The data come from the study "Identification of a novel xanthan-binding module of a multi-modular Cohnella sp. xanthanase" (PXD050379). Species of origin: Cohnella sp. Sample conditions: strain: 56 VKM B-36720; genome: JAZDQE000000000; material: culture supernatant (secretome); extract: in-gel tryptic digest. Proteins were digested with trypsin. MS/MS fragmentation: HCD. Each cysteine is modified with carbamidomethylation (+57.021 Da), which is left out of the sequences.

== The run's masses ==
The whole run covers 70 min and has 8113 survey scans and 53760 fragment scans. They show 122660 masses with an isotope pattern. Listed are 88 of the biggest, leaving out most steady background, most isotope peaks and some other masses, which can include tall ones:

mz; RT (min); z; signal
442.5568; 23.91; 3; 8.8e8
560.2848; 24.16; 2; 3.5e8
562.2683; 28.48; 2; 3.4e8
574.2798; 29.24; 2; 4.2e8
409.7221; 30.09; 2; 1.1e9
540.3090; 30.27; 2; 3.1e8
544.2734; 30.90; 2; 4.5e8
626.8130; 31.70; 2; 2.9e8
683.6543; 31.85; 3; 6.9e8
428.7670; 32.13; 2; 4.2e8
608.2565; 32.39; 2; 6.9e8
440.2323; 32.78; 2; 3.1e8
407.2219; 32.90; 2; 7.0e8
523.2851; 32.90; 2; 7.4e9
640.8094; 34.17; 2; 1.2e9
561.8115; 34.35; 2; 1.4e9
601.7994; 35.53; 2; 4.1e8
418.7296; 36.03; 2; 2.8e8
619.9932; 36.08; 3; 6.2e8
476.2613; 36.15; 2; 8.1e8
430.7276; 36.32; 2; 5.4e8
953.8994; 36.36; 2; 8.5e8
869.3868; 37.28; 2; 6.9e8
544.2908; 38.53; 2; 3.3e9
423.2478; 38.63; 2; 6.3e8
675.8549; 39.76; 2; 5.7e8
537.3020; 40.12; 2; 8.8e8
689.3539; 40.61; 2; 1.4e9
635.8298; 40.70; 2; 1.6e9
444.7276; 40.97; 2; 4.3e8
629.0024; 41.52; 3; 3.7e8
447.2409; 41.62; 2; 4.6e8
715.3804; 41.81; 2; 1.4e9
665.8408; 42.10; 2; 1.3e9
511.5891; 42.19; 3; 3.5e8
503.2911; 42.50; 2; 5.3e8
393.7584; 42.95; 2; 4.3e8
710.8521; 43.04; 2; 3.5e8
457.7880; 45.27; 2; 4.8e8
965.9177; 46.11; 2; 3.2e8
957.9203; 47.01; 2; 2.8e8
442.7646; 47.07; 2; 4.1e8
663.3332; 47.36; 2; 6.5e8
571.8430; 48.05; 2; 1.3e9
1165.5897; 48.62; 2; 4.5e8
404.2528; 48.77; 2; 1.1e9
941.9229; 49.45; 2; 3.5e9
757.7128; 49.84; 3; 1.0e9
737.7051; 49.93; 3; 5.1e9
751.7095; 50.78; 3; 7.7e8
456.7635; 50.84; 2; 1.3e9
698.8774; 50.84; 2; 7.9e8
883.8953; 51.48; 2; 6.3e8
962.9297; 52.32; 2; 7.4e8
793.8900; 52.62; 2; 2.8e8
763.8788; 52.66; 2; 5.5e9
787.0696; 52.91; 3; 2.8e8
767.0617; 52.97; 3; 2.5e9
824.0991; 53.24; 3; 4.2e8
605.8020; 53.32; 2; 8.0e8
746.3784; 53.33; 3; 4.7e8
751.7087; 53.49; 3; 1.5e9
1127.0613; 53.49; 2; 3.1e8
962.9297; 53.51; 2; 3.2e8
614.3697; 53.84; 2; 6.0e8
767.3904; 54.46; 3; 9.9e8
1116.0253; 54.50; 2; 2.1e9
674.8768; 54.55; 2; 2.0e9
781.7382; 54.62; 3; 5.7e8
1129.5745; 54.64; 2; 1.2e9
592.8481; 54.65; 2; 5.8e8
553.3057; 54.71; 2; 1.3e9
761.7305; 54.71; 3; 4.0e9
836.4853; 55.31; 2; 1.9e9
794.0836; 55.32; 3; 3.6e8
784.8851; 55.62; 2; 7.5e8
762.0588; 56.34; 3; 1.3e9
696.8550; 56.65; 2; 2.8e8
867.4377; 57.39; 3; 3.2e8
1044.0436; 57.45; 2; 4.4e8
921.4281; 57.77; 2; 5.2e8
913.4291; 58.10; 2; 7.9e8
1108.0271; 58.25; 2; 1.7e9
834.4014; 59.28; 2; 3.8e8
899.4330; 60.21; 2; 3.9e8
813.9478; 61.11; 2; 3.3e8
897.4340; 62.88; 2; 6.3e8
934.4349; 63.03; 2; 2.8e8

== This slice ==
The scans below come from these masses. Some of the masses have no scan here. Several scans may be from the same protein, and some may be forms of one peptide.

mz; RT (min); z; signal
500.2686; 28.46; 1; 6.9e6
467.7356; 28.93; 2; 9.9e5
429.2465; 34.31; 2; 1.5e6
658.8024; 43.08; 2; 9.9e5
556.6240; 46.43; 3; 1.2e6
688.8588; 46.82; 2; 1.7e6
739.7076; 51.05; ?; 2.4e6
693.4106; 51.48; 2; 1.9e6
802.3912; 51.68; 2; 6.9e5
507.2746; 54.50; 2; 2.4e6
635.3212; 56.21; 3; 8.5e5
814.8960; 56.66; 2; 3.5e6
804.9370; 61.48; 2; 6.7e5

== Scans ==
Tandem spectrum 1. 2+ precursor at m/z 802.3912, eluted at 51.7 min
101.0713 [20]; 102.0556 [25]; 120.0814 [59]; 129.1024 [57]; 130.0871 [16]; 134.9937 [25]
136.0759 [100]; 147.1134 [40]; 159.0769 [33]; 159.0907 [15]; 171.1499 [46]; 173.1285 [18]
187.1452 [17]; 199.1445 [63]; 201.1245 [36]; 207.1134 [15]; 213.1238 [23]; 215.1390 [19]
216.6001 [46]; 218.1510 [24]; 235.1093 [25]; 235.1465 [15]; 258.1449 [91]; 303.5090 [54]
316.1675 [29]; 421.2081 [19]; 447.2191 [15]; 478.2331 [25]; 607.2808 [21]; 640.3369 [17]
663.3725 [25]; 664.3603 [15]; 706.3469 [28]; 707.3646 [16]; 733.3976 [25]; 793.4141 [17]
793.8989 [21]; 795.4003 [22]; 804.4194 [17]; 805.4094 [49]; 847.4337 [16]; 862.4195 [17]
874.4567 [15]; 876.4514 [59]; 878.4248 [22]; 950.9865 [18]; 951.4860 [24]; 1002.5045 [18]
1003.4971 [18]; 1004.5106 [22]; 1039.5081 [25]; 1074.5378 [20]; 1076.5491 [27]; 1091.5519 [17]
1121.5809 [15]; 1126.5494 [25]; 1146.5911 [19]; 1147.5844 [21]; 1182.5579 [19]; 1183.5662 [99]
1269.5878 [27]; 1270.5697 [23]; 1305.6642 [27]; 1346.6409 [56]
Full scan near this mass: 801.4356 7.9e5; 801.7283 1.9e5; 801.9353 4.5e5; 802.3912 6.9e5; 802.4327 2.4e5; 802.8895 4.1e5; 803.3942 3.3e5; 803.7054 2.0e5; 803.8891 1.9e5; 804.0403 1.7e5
First choice: TGVYGSYAVVEEMAK
ID confidence: near certain, 99%
What each peak is: y1 = 147.1134; y2 = 218.1510; y5 = 607.2808; y6 = 706.3469; y7 = 805.4094; y8 = 876.4514; y9 = 1039.5081; y11 = 1183.5662; y12 = 1346.6409; b2 = 159.0769; b3 = 258.1449; b4 = 421.2081; b5 = 478.2331; b11 = 1126.5494; y1-H2O = 129.1024; y1-NH3 = 130.0871; y2-NH3 = 201.1245; imm. E = 102.0556; imm. Y = 136.0759

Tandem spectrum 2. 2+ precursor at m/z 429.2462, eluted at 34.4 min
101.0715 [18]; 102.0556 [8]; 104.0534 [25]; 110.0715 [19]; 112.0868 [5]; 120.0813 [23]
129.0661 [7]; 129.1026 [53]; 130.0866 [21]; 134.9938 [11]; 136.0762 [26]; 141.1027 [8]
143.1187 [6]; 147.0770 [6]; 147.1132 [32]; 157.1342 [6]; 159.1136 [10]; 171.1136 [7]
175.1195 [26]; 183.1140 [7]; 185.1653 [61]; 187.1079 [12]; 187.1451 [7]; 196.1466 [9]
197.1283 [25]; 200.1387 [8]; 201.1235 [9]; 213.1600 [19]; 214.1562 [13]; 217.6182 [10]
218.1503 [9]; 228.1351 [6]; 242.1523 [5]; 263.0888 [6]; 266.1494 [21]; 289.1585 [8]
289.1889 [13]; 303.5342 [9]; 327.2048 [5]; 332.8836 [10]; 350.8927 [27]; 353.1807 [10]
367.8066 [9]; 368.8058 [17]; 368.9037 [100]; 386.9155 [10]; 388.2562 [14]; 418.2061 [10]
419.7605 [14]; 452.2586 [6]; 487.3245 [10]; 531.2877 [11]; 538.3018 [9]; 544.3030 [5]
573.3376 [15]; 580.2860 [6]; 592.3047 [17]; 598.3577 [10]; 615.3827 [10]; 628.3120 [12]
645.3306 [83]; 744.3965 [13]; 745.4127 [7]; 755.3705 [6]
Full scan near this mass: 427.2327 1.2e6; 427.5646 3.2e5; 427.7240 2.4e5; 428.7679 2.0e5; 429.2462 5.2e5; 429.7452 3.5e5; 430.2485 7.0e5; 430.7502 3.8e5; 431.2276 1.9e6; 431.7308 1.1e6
First choice: LVNLENR
ID confidence: near certain, 99%
What each peak is: y1 = 175.1195; y2 = 289.1585; y3 = 418.2061; y4 = 531.2877; y4^2 = 266.1494; y5 = 645.3306; y6 = 744.3965; b2 = 213.1600; b3 = 327.2048; y5-NH3 = 628.3120; a2 = 185.1653; imm. E = 102.0556; imm. R-NH3 = 112.0868

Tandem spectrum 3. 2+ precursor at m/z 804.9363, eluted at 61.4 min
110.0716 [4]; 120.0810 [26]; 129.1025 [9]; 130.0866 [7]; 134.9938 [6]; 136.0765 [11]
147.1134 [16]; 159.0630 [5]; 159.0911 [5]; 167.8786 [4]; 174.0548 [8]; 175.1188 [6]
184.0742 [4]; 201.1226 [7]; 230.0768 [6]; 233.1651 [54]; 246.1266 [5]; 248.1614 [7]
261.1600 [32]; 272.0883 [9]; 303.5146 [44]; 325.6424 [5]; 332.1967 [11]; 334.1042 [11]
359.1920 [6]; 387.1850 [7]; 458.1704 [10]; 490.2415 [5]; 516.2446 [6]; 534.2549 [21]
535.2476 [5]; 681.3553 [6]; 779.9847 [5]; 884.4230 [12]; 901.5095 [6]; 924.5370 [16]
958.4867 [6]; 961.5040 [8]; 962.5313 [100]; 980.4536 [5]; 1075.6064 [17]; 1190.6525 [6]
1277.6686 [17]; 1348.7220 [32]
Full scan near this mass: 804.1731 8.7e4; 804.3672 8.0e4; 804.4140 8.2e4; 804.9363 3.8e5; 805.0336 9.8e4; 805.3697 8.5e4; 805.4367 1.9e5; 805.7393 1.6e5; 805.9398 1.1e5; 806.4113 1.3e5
First choice: FIASDIPAILEYTR
ID confidence: near certain, 99%
What each peak is: y1 = 175.1188; y5 = 681.3553; y8 = 962.5313; y9 = 1075.6064; y10 = 1190.6525; y11 = 1277.6686; y12 = 1348.7220; b2 = 261.1600; b3 = 332.1967; b5 = 534.2549; b5-H2O = 516.2446; a2 = 233.1651; internal IASD = 387.1850; imm. F = 120.0810; imm. Y = 136.0765

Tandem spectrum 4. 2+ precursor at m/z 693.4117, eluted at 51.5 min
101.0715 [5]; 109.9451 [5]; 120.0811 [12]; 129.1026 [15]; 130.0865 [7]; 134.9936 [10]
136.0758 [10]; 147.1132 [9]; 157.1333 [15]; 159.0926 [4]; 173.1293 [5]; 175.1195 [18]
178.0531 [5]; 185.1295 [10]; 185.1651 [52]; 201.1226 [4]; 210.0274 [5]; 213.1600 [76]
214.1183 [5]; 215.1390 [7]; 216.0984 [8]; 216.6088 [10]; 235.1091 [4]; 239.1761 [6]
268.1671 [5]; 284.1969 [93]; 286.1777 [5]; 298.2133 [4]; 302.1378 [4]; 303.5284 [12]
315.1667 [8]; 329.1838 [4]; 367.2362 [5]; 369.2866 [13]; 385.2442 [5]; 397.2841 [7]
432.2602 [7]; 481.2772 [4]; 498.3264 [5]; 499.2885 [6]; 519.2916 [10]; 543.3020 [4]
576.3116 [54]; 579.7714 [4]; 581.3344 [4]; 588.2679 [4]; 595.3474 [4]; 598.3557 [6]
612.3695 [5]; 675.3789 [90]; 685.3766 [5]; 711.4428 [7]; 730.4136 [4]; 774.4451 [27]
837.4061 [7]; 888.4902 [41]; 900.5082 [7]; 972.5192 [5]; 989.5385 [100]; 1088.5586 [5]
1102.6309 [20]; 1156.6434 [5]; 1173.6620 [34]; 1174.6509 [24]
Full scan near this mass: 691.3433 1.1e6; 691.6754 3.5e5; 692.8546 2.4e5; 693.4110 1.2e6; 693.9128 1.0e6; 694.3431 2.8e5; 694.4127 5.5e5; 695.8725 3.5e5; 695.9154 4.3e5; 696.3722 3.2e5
First choice: VLAITNVVGSSVAR
ID confidence: near certain, 99%
What each peak is: y1 = 175.1195; y4 = 432.2602; y5 = 519.2916; y6 = 576.3116; y7 = 675.3789; y8 = 774.4451; y9 = 888.4902; y10 = 989.5385; y11 = 1102.6309; y12 = 1173.6620; b2 = 213.1600; b3 = 284.1969; b4 = 397.2841; b5 = 498.3264; b6 = 612.3695; b7 = 711.4428; y7-H2O^2 = 329.1838; y10-NH3 = 972.5192; y11-NH3^2 = 543.3020; y12-NH3 = 1156.6434; b6-NH3 = 595.3474; a2 = 185.1651; a4 = 369.2866; internal LA-CO = 157.1333; internal LA = 185.1295; internal NV = 214.1183; internal IT = 215.1390; internal TN = 216.0984; internal AIT-H2O = 268.1671; internal AIT = 286.1777; internal LAI = 298.2133; internal TNV = 315.1667

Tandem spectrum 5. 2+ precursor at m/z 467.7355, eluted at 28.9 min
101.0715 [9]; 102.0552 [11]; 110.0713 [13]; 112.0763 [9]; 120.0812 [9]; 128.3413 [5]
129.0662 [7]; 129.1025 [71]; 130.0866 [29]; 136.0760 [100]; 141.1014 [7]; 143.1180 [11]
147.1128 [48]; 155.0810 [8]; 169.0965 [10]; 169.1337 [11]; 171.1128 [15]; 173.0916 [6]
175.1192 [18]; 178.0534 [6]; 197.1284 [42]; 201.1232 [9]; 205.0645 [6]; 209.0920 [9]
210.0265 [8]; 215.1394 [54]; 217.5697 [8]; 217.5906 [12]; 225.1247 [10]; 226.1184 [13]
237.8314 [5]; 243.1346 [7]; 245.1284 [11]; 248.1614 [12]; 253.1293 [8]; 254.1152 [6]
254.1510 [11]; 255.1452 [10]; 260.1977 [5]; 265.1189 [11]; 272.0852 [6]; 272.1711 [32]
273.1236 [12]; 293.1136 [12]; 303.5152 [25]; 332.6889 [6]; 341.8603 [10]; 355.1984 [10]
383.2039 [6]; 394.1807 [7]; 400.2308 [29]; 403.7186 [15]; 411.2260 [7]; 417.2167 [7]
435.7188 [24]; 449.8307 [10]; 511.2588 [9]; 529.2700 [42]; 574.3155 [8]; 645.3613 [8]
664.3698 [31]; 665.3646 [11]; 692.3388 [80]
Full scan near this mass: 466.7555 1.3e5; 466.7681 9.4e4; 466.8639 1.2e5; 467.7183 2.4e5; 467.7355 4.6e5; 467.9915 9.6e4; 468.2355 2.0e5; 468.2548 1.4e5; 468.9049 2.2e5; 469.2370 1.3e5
First choice: EIYEQPR
ID confidence: very likely, 95%
What each peak is: y1 = 175.1192; y2 = 272.1711; y3 = 400.2308; y4 = 529.2700; y5 = 692.3388; b2 = 243.1346; y2-NH3 = 255.1452; y3-NH3 = 383.2039; y4-H2O = 511.2588; b2-H2O = 225.1247; a1 = 102.0552; a2 = 215.1394; imm. Q = 101.0715; imm. Y = 136.0760

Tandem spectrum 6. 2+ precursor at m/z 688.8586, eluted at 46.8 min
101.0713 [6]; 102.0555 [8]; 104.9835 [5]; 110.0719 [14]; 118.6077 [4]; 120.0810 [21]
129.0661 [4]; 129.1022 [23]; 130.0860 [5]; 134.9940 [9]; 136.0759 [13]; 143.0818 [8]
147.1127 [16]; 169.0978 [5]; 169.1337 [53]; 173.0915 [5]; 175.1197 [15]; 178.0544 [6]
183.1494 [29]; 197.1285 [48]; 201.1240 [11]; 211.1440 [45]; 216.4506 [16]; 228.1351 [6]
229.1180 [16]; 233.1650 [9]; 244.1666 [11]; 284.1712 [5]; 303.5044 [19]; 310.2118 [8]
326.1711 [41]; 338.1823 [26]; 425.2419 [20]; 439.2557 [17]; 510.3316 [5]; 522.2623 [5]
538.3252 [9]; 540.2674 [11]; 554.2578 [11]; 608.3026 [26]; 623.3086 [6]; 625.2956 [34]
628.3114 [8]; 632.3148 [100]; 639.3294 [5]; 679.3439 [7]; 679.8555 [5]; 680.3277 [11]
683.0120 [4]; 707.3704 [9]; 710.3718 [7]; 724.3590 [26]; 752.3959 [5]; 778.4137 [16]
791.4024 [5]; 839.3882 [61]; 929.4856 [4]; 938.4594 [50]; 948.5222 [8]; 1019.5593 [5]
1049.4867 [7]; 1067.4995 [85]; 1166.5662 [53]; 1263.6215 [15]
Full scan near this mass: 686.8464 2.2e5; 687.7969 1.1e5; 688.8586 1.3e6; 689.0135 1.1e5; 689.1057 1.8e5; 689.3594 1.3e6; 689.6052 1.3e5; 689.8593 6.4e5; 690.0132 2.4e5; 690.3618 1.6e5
First choice: IPVEVDVASEYR
ID confidence: near certain, 99%
What each peak is: y1 = 175.1197; y2 = 338.1823; y4 = 554.2578; y5 = 625.2956; y6 = 724.3590; y7 = 839.3882; y8 = 938.4594; y9 = 1067.4995; y10 = 1166.5662; y11 = 1263.6215; y11^2 = 632.3148; b2 = 211.1440; b3 = 310.2118; b4 = 439.2557; b5 = 538.3252; y9-H2O = 1049.4867; y11-H2O^2 = 623.3086; a2 = 183.1494; a5 = 510.3316; p-H2O^2 = 679.8555; internal PV-CO = 169.1337; internal PV = 197.1285; internal VE-CO = 201.1240; internal VE = 229.1180; internal PVE = 326.1711; internal PVEV = 425.2419; internal PVEVD = 540.2674; imm. E = 102.0555; imm. Y = 136.0759

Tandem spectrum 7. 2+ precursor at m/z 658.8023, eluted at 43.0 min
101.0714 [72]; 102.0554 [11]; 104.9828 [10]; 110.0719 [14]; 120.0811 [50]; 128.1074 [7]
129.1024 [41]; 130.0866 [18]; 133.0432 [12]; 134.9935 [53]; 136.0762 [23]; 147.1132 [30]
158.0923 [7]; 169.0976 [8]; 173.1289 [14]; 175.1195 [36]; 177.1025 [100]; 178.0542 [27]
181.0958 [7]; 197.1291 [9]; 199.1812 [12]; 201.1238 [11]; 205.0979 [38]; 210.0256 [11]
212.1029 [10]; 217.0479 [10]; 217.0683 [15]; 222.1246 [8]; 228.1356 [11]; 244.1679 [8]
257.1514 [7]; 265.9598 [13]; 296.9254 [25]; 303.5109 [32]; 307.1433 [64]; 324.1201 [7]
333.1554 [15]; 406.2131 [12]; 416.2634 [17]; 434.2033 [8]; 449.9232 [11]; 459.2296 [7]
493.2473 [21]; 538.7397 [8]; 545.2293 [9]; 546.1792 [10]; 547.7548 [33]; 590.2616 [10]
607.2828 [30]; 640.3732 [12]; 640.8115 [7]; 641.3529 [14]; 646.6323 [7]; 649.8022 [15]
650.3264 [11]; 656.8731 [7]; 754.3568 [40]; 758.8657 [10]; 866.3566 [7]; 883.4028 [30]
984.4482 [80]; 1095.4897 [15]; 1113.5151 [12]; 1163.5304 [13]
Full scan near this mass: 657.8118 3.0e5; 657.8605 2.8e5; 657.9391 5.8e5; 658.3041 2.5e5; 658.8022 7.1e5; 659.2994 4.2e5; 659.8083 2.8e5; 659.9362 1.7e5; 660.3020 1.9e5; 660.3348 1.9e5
First choice: GFQTEFNSVCK
ID confidence: near certain, 99%
What each peak is: y1 = 147.1132; y2 = 307.1433; y3 = 406.2131; y4 = 493.2473; y5 = 607.2828; y6 = 754.3568; y7 = 883.4028; y8 = 984.4482; b2 = 205.0979; b3 = 333.1554; b4 = 434.2033; y1-H2O = 129.1024; y1-NH3 = 130.0866; y5-NH3 = 590.2616; y9-NH3 = 1095.4897; y9-H2O^2 = 547.7548; b5-H2O = 545.2293; a2 = 177.1025; p-H2O^2 = 649.8022; imm. Q = 101.0714; imm. E = 102.0554; imm. F = 120.0811; imm. C(cam) = 133.0432

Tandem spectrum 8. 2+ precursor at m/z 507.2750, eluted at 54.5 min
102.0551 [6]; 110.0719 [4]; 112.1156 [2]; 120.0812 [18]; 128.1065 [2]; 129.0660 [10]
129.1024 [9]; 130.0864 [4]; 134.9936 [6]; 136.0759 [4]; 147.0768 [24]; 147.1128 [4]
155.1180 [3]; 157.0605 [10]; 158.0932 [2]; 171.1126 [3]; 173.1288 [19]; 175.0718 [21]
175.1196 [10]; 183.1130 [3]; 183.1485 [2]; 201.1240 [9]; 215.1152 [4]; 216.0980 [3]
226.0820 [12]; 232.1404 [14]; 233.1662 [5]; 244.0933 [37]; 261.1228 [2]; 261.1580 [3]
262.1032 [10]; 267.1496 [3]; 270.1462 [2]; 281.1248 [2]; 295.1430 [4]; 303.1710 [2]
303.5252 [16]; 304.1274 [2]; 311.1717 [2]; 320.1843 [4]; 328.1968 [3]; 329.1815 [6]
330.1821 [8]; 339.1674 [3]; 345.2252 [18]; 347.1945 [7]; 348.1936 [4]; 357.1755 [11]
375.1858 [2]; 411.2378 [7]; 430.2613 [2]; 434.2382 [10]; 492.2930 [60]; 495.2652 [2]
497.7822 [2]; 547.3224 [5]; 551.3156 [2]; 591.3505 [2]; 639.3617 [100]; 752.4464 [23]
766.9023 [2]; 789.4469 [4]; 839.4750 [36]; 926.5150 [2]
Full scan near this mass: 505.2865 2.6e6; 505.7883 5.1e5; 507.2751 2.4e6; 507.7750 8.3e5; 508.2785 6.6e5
First choice: SSSLFFIGR
ID confidence: near certain, 99%
What each peak is: y1 = 175.1196; y2 = 232.1404; y3 = 345.2252; y4 = 492.2930; y5 = 639.3617; y5^2 = 320.1843; y6 = 752.4464; y7 = 839.4750; y8 = 926.5150; b2 = 175.0718; b3 = 262.1032; b4 = 375.1858; y1-NH3 = 158.0932; y2-NH3 = 215.1152; y3-NH3 = 328.1968; y7-H2O^2 = 411.2378; b2-H2O = 157.0605; b3-H2O = 244.0933; b4-H2O = 357.1755; a2 = 147.0768; a4 = 347.1945; internal IG = 171.1126; internal SL-CO = 173.1288; internal SL-H2O = 183.1130; internal SL = 201.1240; internal LF-CO = 233.1662; internal LF = 261.1580; internal FF-CO = 267.1496; internal FF = 295.1430; internal SLF-H2O = 330.1821; internal SLF = 348.1936; imm. F = 120.0812

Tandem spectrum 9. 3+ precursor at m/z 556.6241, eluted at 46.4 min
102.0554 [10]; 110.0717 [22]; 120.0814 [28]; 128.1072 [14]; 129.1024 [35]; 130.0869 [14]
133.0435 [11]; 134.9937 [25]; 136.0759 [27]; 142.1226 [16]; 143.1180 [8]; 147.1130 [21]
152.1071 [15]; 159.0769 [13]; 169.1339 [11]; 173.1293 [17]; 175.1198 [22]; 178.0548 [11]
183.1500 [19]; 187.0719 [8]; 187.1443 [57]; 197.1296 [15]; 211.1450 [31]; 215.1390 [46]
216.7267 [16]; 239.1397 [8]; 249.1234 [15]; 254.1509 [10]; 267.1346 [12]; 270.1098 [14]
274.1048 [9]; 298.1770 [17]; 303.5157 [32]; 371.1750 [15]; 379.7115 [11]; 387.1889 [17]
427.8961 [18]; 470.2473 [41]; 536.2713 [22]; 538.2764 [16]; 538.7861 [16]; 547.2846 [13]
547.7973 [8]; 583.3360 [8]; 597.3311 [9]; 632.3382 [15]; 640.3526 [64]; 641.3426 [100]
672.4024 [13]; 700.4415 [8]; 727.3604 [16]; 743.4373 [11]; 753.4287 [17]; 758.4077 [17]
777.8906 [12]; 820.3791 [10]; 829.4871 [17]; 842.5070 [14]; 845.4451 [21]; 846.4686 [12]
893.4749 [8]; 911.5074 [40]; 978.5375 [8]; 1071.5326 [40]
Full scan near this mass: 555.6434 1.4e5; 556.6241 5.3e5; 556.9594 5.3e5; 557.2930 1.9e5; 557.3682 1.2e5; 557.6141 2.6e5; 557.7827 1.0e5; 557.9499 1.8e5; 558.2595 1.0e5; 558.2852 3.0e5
First choice: LTGDPLCGTIGIGHTR
ID confidence: near certain, 99%
What each peak is: y1 = 175.1198; y4 = 470.2473; y5 = 583.3360; y6 = 640.3526; y7 = 753.4287; y9 = 911.5074; y10 = 1071.5326; y10^2 = 536.2713; y12^2 = 641.3426; y14^2 = 727.3604; y15^2 = 777.8906; b2 = 215.1390; b4 = 387.1889; b6 = 597.3311; y12-H2O^2 = 632.3382; b2-H2O = 197.1296; b3-H2O = 254.1509; a2 = 187.1443; internal TG = 159.0769; internal PL-CO = 183.1500; internal PL = 211.1450; internal GDP = 270.1098; internal TGD = 274.1048; internal PLC = 371.1750; imm. H = 110.0717; imm. C(cam) = 133.0435

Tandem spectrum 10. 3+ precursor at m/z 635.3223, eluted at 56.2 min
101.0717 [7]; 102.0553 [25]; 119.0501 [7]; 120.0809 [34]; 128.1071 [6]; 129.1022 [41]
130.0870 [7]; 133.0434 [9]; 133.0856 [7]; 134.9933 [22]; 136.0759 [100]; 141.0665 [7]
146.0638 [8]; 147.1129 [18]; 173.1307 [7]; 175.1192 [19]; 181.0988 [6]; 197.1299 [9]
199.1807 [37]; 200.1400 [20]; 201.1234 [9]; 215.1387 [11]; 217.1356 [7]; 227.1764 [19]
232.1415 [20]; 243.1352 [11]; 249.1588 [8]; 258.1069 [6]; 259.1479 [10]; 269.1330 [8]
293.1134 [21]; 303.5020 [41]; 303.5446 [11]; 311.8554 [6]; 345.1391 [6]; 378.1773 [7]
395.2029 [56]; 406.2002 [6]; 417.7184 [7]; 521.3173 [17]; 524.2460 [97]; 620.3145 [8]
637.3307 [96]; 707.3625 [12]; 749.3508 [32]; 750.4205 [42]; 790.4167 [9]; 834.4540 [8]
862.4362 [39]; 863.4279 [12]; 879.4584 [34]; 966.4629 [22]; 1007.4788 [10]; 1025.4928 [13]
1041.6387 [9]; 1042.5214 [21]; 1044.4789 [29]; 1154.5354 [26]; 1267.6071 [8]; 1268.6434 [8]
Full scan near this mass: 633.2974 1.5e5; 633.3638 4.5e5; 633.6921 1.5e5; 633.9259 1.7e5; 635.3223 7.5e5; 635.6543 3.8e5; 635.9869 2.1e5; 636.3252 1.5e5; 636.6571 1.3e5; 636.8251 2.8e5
First choice: FKSEQELYELLEYGR
ID confidence: near certain, 98%
What each peak is: y1 = 175.1192; y2 = 232.1415; y3 = 395.2029; y4 = 524.2460; y5 = 637.3307; y6 = 750.4205; y7 = 879.4584; y8 = 1042.5214; b5 = 620.3145; b6 = 749.3508; b7 = 862.4362; b8 = 1025.4928; b9 = 1154.5354; b10 = 1267.6071; y3-NH3 = 378.1773; b2-NH3 = 259.1479; b8-H2O = 1007.4788; internal LL-CO = 199.1807; internal EL-CO = 215.1387; internal LL = 227.1764; internal EL = 243.1352; internal EQ = 258.1069; internal YE = 293.1134; internal SEQ = 345.1391; internal ELY = 406.2002; imm. Q = 101.0717; imm. E = 102.0553; imm. F = 120.0809; imm. Y = 136.0759

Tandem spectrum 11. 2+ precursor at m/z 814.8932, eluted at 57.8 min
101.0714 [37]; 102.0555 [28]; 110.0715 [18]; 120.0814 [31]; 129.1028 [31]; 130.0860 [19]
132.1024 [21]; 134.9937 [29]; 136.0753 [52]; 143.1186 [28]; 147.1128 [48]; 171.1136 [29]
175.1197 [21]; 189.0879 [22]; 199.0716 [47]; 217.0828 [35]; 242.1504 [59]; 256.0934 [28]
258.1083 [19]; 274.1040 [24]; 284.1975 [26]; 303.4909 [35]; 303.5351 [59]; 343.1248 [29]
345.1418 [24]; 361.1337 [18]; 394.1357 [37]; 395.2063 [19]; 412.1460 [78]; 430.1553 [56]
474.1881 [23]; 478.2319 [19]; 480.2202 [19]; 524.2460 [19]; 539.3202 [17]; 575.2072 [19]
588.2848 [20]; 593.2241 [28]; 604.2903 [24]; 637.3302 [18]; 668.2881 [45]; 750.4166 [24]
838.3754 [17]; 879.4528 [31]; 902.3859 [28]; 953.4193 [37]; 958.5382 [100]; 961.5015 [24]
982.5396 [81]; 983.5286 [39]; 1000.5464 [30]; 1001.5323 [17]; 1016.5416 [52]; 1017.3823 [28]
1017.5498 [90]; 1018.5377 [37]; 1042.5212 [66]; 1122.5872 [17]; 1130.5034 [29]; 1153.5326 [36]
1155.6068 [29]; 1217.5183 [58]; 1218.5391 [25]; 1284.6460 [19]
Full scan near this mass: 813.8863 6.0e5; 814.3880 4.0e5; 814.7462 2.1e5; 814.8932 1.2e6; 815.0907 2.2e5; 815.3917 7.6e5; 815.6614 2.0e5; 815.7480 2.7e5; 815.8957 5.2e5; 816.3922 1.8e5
Compared with scan 10, the neutral mass is about 275.17 Da lighter. Shared peaks include scan 10's y1, y3, y4, y5, y6, y7 and y8. Shifted by that mass: scan 10's b5 to 345.1418 (b3 here), b6 to 474.1881 (b4 here).
First choice: SEQELYELLEYGR
ID confidence: near certain, 99%
What each peak is: y1 = 175.1197; y3 = 395.2063; y4 = 524.2460; y5 = 637.3302; y6 = 750.4166; y7 = 879.4528; y8 = 1042.5212; y9 = 1155.6068; y10 = 1284.6460; b2 = 217.0828; b3 = 345.1418; b4 = 474.1881; b2-H2O = 199.0716; a2 = 189.0879; imm. Q = 101.0714; imm. E = 102.0555; imm. Y = 136.0753

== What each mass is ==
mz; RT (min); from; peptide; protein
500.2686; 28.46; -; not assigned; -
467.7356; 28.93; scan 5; EIYEQPR; glmS
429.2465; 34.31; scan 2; LVNLENR; glmS
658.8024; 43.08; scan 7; GFQTEFNSVCK; ASCH domain-containing protein (A0ABT6TNE9)
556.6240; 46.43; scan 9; LTGDPLCGTIGIGHTR; glmS
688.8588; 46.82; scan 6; IPVEVDVASEYR; glmS
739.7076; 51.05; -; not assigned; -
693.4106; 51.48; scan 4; VLAITNVVGSSVAR; glmS
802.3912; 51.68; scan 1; TGVYGSYAVVEEMAK; DUF1906 domain-containing protein (A0ABT6TNW7)
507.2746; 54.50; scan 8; SSSLFFIGR; glmS
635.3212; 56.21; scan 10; FKSEQELYELLEYGR; ASCH domain-containing protein (A0ABT6TNE9)
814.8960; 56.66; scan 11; SEQELYELLEYGR; ASCH domain-containing protein (A0ABT6TNE9)
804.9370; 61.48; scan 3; FIASDIPAILEYTR; glmS

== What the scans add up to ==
- Scans 2, 3, 4, 5, 6, 8 and 9: 7 peptides of Glutamine--fructose-6-phosphate aminotransferase [isomerizing] (glmS, A0ABT6T9G9, Cohnella hashimotonis). These scans cover residues 51-73, 188-201, 255-261, 321-332, 370-383 and 465-473 of its 610 residues.
- Scans 7, 10 and 11: 3 peptides of ASCH domain-containing protein (KB449_25210, A0ABT6TNE9, Cohnella hashimotonis). These scans cover residues 2-27 of its 106 residues.